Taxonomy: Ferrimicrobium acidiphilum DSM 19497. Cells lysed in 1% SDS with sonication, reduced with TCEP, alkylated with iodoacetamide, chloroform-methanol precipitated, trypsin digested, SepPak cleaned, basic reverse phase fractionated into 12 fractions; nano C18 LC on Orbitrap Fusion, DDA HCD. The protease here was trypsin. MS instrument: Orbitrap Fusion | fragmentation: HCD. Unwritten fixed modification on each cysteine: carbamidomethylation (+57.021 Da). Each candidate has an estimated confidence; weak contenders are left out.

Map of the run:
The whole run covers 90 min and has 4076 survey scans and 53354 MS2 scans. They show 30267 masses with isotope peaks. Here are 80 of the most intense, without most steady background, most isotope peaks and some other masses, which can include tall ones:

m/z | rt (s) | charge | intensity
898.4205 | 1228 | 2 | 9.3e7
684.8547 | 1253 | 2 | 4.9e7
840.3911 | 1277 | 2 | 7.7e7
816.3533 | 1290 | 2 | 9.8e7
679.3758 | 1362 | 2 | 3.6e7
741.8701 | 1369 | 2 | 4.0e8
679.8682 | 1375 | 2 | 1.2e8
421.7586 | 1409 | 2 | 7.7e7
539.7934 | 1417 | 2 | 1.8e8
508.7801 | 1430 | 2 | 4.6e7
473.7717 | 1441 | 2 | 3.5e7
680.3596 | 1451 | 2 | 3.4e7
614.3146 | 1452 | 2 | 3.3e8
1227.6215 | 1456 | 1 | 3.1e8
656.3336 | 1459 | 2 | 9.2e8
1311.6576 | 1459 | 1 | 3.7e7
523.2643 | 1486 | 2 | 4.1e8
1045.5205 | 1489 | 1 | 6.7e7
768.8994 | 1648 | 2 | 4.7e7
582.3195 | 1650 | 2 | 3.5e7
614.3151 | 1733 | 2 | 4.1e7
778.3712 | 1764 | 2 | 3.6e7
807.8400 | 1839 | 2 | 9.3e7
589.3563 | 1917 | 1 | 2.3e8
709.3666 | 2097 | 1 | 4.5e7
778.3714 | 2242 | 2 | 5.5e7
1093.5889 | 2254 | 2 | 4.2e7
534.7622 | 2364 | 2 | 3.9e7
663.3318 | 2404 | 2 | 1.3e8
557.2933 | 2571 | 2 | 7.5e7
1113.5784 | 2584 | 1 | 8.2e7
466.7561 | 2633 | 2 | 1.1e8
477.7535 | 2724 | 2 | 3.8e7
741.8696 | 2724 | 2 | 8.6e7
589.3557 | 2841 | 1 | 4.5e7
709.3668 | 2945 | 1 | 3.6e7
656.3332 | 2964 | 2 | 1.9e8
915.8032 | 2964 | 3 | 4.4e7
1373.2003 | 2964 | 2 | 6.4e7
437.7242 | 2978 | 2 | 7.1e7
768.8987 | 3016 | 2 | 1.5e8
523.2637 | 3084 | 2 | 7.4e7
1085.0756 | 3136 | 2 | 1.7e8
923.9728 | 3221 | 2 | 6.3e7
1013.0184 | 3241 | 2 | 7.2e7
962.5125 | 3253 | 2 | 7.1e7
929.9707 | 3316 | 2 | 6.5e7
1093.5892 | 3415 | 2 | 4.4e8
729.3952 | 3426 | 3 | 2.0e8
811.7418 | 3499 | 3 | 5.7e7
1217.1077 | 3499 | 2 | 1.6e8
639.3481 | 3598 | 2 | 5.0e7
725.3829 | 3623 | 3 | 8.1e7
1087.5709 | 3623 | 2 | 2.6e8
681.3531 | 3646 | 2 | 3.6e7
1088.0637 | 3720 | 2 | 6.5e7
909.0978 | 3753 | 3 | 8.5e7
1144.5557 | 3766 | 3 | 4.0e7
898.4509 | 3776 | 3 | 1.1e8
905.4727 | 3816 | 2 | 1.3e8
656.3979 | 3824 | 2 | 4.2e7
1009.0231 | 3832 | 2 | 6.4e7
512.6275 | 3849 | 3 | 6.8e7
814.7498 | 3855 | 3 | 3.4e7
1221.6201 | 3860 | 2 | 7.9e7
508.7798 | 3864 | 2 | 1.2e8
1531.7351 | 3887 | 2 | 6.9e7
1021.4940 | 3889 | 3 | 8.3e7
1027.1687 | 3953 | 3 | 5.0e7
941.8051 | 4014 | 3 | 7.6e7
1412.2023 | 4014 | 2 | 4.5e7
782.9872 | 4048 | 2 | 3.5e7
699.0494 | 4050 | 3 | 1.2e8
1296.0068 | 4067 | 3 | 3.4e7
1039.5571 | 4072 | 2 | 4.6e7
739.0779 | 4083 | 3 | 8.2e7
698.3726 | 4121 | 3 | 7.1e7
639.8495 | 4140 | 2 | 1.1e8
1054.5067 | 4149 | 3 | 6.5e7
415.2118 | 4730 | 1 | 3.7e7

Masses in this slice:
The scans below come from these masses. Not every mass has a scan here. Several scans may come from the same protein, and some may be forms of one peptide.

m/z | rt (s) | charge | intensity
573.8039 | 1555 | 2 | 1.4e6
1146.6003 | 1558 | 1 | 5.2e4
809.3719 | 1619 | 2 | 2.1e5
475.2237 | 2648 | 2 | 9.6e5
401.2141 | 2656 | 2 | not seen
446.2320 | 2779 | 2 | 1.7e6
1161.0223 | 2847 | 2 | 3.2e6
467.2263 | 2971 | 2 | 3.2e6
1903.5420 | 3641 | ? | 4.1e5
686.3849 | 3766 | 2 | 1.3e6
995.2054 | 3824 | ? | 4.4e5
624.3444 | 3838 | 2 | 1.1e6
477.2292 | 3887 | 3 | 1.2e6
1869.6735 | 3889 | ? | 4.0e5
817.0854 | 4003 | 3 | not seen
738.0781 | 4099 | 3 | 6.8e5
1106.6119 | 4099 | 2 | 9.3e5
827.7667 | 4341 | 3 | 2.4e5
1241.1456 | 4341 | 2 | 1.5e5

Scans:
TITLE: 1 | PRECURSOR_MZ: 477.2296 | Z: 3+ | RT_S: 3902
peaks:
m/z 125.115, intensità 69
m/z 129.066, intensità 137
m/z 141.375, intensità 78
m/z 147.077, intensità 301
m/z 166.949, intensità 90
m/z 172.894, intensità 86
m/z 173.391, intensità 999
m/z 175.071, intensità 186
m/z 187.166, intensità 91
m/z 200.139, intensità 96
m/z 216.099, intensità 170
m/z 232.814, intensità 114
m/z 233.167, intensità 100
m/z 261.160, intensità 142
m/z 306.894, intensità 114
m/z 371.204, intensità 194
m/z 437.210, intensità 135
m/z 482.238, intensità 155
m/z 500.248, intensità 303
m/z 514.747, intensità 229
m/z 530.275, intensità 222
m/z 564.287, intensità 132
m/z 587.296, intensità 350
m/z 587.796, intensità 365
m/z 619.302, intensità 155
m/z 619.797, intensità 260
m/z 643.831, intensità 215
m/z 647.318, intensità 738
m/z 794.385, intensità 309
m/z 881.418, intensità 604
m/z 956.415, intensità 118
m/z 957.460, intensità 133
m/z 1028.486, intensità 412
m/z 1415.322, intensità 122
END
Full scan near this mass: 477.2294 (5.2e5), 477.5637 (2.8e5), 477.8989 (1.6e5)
Proposed peptide: SSQVFSFFESHK
How sure: high
From: Aminopeptidase (pepN, A0A0D8FXE1)
Peak labels:
ion	m/z
a2	147.077
b2	175.071
internal SQ	216.099
y3	371.204
y4-H2O	482.238
y4	500.248
y8 2+	514.747
y9 2+	564.287
y10-H2O 2+	619.302
y10-NH3 2+	619.797
y5	647.318
y6	794.385
y7	881.418
y8	1028.486

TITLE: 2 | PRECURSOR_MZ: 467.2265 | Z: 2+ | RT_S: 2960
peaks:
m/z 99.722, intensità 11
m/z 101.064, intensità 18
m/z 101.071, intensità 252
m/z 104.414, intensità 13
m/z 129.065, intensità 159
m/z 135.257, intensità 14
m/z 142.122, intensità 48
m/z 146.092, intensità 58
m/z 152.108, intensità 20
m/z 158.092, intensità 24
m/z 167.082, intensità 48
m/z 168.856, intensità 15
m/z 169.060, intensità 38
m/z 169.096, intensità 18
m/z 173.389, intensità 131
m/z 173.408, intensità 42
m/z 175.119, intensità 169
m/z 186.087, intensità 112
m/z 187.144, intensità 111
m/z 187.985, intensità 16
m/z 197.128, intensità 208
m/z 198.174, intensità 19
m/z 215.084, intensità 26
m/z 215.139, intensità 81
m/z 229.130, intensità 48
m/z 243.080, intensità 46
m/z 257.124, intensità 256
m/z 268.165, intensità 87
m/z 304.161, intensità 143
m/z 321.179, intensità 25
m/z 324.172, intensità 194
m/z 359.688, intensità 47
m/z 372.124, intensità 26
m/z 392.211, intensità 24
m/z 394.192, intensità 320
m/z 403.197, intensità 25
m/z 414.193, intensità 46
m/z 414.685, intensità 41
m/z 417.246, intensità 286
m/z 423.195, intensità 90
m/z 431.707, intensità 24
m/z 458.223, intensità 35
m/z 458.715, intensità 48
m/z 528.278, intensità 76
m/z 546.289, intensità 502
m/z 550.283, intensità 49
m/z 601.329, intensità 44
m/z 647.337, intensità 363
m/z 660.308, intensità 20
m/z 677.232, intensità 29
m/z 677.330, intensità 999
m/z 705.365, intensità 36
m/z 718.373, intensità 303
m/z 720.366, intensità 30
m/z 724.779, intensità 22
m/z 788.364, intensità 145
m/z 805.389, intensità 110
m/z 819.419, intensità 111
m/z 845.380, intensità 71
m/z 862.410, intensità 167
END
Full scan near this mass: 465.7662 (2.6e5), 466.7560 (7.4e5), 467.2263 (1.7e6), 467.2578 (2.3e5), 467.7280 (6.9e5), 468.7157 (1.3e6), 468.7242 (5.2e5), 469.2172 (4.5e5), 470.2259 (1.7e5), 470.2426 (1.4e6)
Proposed peptide: AGQMELER
How sure: high
From: Aminopeptidase (pepN, A0A0D8FXE1)
Peak labels:
ion	m/z
a2	101.071
b2	129.065
y1-NH3	158.092
y1	175.119
internal GQ	186.087
a3	229.130
b3	257.124
y2	304.161
y6-H2O 2+	394.192
y6 2+	403.197
y3	417.246
y7-NH3 2+	423.195
y7 2+	431.707
precursor-H2O 2+	458.223
precursor-NH3 2+	458.715
y4-H2O	528.278
y4	546.289
y5-NH3	660.308
y5	677.330
y6-NH3	788.364
y6	805.389
y7-NH3	845.380
y7	862.410

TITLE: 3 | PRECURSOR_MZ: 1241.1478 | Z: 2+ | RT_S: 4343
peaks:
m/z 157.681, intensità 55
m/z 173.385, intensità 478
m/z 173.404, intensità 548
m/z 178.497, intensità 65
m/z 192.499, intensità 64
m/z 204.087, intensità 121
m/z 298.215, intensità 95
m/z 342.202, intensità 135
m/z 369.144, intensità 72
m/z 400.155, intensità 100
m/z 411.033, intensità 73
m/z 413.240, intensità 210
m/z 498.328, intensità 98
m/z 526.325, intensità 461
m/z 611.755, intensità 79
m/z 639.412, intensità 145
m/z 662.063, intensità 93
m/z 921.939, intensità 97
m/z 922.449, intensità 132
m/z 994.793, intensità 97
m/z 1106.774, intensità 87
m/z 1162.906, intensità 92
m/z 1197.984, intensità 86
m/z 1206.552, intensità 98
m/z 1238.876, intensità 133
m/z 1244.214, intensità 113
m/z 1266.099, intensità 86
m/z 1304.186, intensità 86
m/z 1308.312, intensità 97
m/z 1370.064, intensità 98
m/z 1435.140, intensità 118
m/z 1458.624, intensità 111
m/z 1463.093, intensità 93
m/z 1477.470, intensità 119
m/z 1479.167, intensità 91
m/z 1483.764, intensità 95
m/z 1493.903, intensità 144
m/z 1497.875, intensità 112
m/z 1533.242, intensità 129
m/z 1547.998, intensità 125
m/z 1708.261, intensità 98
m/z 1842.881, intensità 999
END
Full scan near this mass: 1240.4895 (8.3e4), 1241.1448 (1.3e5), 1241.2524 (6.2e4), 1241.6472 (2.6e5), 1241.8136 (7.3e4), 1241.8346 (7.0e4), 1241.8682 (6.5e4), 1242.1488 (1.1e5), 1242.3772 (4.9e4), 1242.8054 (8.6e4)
Proposed peptide: LDLLAIPDFAFGAMENLGAVTFR
How sure: low
From: Aminopeptidase (pepN, A0A0D8FXE1), if the peptide is right
Peak labels:
ion	m/z
internal LLA	298.215
b3	342.202
internal DLLA	413.240
a5	498.328
b5	526.325
b6	639.412
y17 2+	921.939
y14	1483.764
y17	1842.881

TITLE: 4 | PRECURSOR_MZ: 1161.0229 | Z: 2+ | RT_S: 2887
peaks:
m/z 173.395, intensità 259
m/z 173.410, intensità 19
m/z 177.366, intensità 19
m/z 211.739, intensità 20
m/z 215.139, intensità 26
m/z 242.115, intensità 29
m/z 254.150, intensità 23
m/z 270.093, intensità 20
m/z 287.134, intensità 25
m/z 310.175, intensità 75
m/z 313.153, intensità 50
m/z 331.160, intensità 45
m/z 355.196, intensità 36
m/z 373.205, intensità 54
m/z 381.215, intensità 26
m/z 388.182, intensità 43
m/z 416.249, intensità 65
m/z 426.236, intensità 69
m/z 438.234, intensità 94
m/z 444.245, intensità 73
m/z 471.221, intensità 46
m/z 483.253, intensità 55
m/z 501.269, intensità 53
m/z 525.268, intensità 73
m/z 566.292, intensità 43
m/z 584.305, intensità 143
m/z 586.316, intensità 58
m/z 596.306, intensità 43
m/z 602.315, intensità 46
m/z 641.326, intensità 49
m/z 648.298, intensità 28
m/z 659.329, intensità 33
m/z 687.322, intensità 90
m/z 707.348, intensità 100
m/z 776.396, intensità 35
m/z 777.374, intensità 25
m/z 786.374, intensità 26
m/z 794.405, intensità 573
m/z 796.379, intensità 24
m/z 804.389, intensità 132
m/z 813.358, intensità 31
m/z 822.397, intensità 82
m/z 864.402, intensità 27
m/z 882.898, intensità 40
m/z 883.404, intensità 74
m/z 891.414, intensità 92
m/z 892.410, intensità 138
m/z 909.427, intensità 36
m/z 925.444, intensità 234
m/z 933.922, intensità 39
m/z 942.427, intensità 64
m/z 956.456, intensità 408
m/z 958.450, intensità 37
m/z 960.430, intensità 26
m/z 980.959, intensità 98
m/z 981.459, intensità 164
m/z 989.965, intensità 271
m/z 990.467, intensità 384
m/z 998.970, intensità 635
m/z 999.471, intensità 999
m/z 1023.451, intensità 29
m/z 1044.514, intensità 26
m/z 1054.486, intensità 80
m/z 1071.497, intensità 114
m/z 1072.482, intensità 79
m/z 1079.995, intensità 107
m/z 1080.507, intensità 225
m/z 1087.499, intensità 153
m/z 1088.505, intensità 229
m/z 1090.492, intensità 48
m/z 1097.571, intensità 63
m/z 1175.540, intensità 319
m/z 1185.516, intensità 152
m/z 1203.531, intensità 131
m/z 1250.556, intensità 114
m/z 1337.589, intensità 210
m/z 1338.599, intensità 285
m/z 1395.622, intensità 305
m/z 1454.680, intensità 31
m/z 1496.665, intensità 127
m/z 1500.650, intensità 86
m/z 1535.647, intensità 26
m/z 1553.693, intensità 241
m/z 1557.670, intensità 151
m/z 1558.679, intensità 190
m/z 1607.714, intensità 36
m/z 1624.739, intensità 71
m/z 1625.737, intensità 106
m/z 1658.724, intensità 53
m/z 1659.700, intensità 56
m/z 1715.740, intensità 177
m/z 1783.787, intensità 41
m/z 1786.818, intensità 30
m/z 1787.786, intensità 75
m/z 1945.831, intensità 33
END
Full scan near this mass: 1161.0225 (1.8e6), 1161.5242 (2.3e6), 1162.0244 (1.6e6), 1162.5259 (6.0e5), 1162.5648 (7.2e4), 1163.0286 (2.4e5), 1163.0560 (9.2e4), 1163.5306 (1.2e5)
Proposed peptide: unknown

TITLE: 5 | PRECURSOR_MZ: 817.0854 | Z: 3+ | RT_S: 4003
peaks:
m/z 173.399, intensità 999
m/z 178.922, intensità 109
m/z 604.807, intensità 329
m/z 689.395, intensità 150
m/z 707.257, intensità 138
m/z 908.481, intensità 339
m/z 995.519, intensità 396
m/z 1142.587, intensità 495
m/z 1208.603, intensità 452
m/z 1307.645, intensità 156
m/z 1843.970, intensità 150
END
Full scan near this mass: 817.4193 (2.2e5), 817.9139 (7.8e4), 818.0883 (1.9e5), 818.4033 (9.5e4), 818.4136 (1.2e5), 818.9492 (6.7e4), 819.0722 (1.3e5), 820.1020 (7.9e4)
Proposed peptide: LFLHIDPDQEVFSGYETIAVR
How sure: low
From: Aminopeptidase (pepN, A0A0D8FXE1), if the peptide is right
Peak labels:
ion	m/z
b10 2+	604.807
y8	908.481
y9	995.519
y10	1142.587
b10	1208.603
b11	1307.645

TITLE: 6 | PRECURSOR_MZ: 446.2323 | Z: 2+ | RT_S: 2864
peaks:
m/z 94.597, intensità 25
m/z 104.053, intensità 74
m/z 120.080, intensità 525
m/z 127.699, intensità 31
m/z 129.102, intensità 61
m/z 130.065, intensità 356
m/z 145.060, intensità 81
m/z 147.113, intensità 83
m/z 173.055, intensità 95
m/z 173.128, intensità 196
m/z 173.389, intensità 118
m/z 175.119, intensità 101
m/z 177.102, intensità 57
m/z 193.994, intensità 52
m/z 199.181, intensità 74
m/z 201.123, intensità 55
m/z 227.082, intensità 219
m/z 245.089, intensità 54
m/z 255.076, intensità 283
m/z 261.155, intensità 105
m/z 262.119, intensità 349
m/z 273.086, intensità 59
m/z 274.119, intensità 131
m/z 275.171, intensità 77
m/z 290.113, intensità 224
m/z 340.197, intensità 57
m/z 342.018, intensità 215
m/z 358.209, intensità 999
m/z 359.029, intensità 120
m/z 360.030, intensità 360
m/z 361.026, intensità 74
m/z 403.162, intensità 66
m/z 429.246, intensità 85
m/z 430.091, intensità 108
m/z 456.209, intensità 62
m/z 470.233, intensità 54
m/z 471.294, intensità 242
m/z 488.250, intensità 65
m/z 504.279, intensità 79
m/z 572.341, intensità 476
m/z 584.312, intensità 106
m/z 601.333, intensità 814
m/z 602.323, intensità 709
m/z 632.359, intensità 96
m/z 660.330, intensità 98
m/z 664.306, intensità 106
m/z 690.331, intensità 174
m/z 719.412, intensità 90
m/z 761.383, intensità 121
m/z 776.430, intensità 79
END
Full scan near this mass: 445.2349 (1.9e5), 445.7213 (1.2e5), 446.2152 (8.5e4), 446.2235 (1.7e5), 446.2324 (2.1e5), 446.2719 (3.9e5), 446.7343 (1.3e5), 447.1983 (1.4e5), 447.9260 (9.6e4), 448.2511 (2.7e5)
Proposed peptide: no peptide assigned

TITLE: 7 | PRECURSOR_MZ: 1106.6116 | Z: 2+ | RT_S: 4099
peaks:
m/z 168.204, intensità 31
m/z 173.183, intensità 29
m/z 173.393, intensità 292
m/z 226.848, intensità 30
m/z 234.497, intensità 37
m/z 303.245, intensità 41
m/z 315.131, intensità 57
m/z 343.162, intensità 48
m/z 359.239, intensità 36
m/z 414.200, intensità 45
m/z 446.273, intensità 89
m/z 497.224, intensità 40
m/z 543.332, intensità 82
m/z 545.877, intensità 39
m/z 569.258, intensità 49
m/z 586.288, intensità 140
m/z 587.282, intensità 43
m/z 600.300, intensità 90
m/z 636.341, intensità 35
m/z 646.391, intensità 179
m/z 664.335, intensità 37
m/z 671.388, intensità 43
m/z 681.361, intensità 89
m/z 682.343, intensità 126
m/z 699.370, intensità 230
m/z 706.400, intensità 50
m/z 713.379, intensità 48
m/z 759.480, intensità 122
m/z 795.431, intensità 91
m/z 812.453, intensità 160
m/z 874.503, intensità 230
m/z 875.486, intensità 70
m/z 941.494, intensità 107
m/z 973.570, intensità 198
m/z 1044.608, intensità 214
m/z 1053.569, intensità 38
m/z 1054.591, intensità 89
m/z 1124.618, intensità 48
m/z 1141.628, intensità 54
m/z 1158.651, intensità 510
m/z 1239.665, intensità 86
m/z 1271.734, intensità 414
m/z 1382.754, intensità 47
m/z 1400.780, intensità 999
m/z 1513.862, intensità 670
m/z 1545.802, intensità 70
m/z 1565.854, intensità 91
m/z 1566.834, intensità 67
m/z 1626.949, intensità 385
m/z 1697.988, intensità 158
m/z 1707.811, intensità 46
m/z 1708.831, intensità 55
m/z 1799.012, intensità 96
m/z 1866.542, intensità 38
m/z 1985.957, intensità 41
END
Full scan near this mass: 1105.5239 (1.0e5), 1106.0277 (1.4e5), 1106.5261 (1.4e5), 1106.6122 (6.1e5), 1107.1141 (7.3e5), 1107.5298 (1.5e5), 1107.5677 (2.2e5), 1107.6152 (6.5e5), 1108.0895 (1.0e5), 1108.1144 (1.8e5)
Proposed peptide: VNEATALIELNAVDITVSLAR
How sure: high
From: Aminopeptidase (pepN, A0A0D8FXE1)
Peak labels:
ion	m/z
internal NEA	315.131
b3	343.162
y3	359.239
b4	414.200
y4	446.273
b6-NH3	569.258
b6	586.288
y6	646.391
b7-H2O	681.361
b7-NH3	682.343
b7	699.370
y7	759.480
b8-NH3	795.431
b8	812.453
y8	874.503
b9	941.494
y9	973.570
y10	1044.608
b10	1054.591
y11-NH3	1141.628
y11	1158.651
b12	1239.665
y12	1271.734
y13-H2O	1382.754
y13	1400.780
y14	1513.862
b15	1566.834
y15	1626.949
y16	1697.988

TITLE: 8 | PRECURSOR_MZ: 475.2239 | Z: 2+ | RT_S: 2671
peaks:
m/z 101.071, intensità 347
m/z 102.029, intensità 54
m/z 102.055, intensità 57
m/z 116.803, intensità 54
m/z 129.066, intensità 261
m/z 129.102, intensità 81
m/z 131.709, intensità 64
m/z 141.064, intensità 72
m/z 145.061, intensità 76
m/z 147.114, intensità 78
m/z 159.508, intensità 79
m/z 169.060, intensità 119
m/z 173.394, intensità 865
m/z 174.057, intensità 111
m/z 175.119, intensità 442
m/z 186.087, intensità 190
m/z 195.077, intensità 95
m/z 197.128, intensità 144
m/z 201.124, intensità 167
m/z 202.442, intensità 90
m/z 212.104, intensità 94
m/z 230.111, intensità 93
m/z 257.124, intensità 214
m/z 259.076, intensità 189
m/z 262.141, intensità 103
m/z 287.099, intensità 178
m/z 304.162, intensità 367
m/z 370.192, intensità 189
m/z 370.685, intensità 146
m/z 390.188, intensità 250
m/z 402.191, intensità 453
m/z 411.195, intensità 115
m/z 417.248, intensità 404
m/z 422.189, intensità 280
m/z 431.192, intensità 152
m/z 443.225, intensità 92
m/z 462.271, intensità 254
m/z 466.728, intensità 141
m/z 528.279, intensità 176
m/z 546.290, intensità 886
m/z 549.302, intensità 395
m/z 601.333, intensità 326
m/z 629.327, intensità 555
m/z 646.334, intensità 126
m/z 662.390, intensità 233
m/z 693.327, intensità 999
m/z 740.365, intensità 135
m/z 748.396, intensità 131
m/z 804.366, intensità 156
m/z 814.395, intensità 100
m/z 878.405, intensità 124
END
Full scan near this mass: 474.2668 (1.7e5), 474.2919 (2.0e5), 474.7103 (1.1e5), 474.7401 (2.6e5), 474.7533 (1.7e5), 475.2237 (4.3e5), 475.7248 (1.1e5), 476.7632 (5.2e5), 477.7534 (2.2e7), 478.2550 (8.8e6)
Relative to scan 2, the neutral mass is about 15.99 Da heavier. Shared peaks include that scan's b2, b3, y1, y2, y3 and y4. Shifted by that mass, divided by the ion's charge: that scan's y5 to 693.327, y6 2+ to 411.195, y7 to 878.405.
Proposed peptide: AGQM[+15.9949]ELER
How sure: high
From: Aminopeptidase (pepN, A0A0D8FXE1)
Peak labels:
ion	m/z
a2	101.071
E immonium	102.055
b2	129.066
y1	175.119
internal GQ	186.087
b3	257.124
y2	304.162
y6-H2O 2+	402.191
y6 2+	411.195
y3	417.248
y7-NH3 2+	431.192
precursor-CH4SO 2+	443.225
y4-H2O	528.279
y4	546.290
y5-CH4SO	629.327
y5	693.327
y7	878.405

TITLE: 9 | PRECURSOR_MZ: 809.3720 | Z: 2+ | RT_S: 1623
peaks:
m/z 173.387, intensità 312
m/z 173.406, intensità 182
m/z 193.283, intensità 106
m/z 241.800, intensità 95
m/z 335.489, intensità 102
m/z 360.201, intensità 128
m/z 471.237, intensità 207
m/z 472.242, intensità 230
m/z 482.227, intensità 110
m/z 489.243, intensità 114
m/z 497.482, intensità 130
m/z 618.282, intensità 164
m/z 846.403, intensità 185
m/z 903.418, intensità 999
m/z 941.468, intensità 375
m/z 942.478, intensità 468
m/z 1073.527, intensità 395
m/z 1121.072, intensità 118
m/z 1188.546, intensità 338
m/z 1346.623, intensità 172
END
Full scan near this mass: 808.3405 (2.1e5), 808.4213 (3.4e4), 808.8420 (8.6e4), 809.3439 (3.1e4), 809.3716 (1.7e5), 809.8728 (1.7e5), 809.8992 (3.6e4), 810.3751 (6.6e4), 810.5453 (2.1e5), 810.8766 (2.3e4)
Proposed peptide: GDVGTDGLGLDEEGQR
How sure: high
From: Short chain dehydrogenase (FEAC_14400, A0A0D8FU45)
Peak labels:
ion	m/z
y3	360.201
y4-H2O	471.237
y4	489.243
y5	618.282
y7	846.403
y8	903.418
y10	1073.527
y11	1188.546
y13	1346.623

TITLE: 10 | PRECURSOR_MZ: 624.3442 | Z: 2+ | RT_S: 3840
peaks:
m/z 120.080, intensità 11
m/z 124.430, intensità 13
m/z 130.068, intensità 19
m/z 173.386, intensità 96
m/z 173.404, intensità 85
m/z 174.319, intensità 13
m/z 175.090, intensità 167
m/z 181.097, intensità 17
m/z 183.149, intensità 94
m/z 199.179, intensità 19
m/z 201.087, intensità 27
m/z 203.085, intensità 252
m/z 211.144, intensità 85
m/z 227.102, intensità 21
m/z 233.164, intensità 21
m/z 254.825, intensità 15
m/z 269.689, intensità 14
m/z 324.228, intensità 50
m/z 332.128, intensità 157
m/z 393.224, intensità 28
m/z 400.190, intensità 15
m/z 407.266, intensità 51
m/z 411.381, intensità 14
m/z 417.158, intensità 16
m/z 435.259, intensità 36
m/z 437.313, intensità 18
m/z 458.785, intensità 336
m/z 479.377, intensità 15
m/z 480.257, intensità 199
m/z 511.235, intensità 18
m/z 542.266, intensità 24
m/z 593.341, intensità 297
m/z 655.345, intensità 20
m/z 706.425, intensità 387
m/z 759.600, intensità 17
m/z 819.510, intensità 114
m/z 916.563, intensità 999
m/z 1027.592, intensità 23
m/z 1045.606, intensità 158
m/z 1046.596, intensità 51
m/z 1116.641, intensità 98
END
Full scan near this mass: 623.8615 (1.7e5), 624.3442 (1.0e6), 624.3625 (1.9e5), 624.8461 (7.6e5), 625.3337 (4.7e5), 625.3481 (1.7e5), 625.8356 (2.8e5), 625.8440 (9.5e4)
Proposed peptide: MAEPIIISFAR
How sure: high
From: Short chain dehydrogenase (FEAC_14400, A0A0D8FU45)
Peak labels:
ion	m/z
F immonium	120.080
a2	175.090
internal PI-CO	183.149
internal AE	201.087
b2	203.085
internal PI	211.144
internal EP	227.102
internal PII	324.228
b3	332.128
y3	393.224
internal PIII	437.313
y8 2+	458.785
y4	480.257
b5	542.266
y5	593.341
b6	655.345
y6	706.425
y7	819.510
y8	916.563
y9-H2O	1027.592
y9	1045.606
y10	1116.641

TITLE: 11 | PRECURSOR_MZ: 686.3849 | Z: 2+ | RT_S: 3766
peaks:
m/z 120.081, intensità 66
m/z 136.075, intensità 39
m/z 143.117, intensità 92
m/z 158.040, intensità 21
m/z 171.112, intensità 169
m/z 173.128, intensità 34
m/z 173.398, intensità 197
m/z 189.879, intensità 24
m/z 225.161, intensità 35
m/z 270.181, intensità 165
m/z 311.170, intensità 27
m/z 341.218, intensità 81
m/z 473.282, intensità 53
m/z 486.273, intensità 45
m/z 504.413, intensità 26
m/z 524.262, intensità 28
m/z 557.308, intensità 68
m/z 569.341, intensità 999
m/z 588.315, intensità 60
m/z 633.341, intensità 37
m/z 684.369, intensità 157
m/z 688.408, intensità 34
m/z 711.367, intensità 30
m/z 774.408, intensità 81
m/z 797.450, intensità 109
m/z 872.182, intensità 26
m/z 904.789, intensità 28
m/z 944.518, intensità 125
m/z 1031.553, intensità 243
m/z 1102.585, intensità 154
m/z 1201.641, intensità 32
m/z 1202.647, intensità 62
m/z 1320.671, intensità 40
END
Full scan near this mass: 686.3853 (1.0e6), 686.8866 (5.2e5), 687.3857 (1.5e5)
Proposed peptide: AVVASFLDPPLSR
How sure: high
From: Putative glycerophosphoryl diester phosphodiesterase 1 (glpQ1, A0A0D8FX08)
Peak labels:
ion	m/z
F immonium	120.081
a2	143.117
b2	171.112
b3	270.181
b4	341.218
b6-H2O	557.308
y5	569.341
y6	684.369
b7	688.408
y7	797.450
y8	944.518
y9	1031.553
y10	1102.585
y11	1201.641

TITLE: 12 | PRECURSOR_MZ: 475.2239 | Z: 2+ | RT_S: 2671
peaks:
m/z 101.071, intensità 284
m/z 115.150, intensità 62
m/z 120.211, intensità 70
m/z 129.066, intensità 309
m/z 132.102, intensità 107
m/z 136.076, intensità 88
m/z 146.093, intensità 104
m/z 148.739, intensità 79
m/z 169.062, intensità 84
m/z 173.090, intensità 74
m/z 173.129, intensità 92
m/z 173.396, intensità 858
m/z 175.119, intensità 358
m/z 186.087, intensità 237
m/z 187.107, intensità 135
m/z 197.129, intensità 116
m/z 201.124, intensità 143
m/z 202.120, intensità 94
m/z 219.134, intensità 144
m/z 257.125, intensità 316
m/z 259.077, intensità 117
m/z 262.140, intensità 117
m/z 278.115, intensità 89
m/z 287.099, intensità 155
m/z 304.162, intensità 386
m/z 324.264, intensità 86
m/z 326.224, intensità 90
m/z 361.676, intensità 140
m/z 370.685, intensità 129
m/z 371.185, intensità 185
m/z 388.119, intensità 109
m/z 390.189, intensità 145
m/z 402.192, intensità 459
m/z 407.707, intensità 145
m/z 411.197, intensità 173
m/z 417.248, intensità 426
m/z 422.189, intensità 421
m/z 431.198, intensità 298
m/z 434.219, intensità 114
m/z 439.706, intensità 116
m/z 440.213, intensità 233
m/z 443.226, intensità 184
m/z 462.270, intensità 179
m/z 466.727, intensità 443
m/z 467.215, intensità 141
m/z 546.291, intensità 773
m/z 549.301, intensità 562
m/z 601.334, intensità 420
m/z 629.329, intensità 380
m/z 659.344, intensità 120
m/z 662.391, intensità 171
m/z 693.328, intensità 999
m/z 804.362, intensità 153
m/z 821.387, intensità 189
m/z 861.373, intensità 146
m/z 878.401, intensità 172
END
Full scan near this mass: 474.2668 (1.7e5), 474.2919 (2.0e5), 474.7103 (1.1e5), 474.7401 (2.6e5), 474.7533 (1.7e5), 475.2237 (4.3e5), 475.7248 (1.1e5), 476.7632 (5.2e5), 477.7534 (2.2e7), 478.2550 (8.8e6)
Same precursor as scan 8 and at about the same time. Shared peaks include that scan's b3, y1, y2, y3, y4, y5, y6 2+ and y7.
Proposed peptide: AGQM[+15.9949]ELER
How sure: high
From: Aminopeptidase (pepN, A0A0D8FXE1)
Peak labels:
ion	m/z
a2	101.071
b2	129.066
y1	175.119
internal GQ	186.087
b3	257.125
y2	304.162
y6-H2O 2+	402.192
y7-CH4SO 2+	407.707
y6 2+	411.197
y3	417.248
y7-NH3 2+	431.198
y7 2+	439.706
precursor-CH4SO 2+	443.226
y4	546.291
y5-CH4SO	629.329
y5	693.328
y6-NH3	804.362
y6	821.387
y7-NH3	861.373
y7	878.401

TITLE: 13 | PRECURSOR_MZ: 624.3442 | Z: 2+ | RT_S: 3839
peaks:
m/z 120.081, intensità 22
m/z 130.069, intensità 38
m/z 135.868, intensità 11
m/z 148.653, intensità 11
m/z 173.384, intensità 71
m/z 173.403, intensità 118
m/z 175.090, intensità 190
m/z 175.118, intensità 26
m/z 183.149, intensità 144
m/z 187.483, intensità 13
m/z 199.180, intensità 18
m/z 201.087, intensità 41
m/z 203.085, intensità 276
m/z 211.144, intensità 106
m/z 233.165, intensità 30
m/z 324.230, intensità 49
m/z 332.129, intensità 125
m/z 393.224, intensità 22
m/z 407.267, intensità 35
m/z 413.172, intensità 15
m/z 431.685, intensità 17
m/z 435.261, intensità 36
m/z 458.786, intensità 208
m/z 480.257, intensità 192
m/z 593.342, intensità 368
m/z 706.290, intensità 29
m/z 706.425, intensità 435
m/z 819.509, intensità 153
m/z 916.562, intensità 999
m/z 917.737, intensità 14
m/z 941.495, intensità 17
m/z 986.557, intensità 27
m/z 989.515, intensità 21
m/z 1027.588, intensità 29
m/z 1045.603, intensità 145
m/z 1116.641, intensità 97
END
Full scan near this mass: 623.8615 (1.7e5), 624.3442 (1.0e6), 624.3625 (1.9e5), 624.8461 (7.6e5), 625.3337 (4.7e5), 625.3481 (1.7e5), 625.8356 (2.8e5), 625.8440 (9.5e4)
Same precursor as scan 10 and at about the same time. Recurring here: scan 10's y4, y5, y6, y7, y8, y8 2+, y9 and y10.
Proposed peptide: MAEPIIISFAR
How sure: high
From: Short chain dehydrogenase (FEAC_14400, A0A0D8FU45)
Peak labels:
ion	m/z
F immonium	120.081
a2	175.090
y1	175.118
internal PI-CO	183.149
internal AE	201.087
b2	203.085
internal PI	211.144
internal PII	324.230
b3	332.129
y3	393.224
y8 2+	458.786
y4	480.257
y5	593.342
y6	706.425
y7	819.509
y8	916.562
y9-H2O	1027.588
y9	1045.603
y10	1116.641

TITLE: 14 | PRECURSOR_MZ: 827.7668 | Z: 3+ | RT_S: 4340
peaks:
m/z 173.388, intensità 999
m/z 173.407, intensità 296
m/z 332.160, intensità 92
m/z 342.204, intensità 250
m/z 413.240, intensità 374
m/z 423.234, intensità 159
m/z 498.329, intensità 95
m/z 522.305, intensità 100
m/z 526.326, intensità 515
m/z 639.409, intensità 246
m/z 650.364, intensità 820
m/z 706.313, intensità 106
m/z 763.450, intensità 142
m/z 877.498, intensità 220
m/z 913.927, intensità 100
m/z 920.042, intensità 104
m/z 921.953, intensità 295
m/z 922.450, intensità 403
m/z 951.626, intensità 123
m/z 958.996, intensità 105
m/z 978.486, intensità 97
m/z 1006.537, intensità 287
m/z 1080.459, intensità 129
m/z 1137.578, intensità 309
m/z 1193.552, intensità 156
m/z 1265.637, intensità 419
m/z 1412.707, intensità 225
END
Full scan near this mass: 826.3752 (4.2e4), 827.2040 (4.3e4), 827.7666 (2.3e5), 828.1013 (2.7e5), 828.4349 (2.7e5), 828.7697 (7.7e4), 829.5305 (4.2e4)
Proposed peptide: LDLLAIPDFAFGAMENLGAVTFR
How sure: high
From: Aminopeptidase (pepN, A0A0D8FXE1)
Peak labels:
ion	m/z
b3	342.204
internal DLLA	413.240
y3	423.234
a5	498.329
y4	522.305
b5	526.326
b6	639.409
y6	650.364
y7	763.450
y8	877.498
y17 2+	921.953
y17 2+ isotope	922.450
y18 2+	978.486
y9	1006.537
y10	1137.578
y12	1265.637
y13	1412.707

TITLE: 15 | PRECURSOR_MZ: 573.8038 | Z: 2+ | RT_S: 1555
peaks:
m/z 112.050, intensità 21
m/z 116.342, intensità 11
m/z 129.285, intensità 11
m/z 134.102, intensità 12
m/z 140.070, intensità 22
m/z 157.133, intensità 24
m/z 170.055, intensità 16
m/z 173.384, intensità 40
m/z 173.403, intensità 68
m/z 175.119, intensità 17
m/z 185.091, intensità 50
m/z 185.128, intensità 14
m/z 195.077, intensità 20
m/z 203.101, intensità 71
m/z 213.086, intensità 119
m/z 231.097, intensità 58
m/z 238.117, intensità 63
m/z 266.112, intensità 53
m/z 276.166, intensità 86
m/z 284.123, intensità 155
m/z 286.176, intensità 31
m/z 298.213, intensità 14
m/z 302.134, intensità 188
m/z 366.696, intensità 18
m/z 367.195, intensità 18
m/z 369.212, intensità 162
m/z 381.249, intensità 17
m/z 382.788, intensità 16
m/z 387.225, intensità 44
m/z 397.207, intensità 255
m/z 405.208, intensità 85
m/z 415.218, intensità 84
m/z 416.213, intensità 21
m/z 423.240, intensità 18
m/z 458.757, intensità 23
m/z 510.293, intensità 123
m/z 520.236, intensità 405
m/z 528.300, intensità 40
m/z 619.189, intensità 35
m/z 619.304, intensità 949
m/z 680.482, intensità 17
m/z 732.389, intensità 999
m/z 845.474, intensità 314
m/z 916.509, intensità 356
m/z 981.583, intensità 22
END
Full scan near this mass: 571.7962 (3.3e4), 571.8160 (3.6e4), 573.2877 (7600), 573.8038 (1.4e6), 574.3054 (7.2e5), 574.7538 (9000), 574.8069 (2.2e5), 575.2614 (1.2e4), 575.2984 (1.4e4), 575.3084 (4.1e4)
Proposed peptide: ETALLVDETR
How sure: high
From: Aminopeptidase (pepN, A0A0D8FXE1)
Peak labels:
ion	m/z
internal AL-CO	157.133
y1	175.119
internal AL	185.128
a2	203.101
b2-H2O	213.086
b2	231.097
y2	276.166
b3-H2O	284.123
internal TAL	286.176
internal ALL	298.213
b3	302.134
y6 2+	366.696
a4	387.225
b4-H2O	397.207
y3	405.208
b4	415.218
y7 2+	423.240
y8 2+	458.757
b5-H2O	510.293
y4	520.236
b5	528.300
y5	619.304
y6	732.389
y7	845.474
y8	916.509

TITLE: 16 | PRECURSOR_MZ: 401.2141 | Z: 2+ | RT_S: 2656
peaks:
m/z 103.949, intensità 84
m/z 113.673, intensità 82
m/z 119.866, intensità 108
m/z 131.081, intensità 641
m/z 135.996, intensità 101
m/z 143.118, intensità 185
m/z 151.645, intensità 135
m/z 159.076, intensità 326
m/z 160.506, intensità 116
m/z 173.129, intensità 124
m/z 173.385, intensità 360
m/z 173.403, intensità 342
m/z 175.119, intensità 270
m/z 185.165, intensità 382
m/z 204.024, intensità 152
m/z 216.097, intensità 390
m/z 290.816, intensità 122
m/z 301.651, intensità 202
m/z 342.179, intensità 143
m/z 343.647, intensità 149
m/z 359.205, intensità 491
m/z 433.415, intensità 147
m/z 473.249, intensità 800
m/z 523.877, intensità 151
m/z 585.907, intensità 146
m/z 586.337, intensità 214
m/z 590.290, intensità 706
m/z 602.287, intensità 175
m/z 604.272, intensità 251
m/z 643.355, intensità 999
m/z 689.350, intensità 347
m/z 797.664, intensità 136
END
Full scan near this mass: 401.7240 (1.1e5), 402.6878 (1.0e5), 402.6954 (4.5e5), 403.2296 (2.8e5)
Proposed peptide: SAGINPSR
How sure: high
From: Leucine-binding protein domain-containing protein (FEAC_01550, A0A0D8FY18)
Peak labels:
ion	m/z
a2	131.081
b2	159.076
y1	175.119
b3	216.097
y3-NH3	342.179
y3	359.205
y4	473.249
y5	586.337
y6	643.355

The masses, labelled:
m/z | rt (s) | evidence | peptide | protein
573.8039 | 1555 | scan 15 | ETALLVDETR | pepN
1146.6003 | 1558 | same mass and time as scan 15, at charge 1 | ETALLVDETR | pepN
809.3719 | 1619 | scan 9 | GDVGTDGLGLDEEGQR | Short chain dehydrogenase (A0A0D8FU45)
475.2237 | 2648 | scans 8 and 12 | AGQM[+15.9949]ELER | pepN
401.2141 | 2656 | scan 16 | SAGINPSR | Leucine-binding protein domain-containing protein (A0A0D8FY18)
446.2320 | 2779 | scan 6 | not assigned | -
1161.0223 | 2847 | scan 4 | not assigned | -
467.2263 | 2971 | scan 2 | AGQMELER | pepN
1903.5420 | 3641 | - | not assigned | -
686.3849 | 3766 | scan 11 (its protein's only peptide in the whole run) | AVVASFLDPPLSR | glpQ1 (rests on one peptide)
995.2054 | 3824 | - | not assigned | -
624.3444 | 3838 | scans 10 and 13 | MAEPIIISFAR | Short chain dehydrogenase (A0A0D8FU45)
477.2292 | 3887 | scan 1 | SSQVFSFFESHK | pepN
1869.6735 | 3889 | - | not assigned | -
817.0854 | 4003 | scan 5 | LFLHIDPDQEVFSGYETIAVR (uncertain) | pepN, if the peptide is right
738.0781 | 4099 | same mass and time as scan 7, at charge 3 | VNEATALIELNAVDITVSLAR | pepN
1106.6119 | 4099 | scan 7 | VNEATALIELNAVDITVSLAR | pepN
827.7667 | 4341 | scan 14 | LDLLAIPDFAFGAMENLGAVTFR | pepN
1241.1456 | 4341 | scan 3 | LDLLAIPDFAFGAMENLGAVTFR (uncertain) | pepN, if the peptide is right

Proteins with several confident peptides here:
- Scans 1, 2, 7, 8, 12, 14 and 15: 5 peptides of Aminopeptidase (pepN, A0A0D8FXE1). These scans cover residues 41-61, 254-294 and 802-813 of its 847 residues. Scans 3 and 5 may belong here too.
- Scans 9, 10 and 13: 2 peptides of Short chain dehydrogenase (FEAC_14400, A0A0D8FU45). These scans cover residues 88-103 and 308-318 of its 774 residues.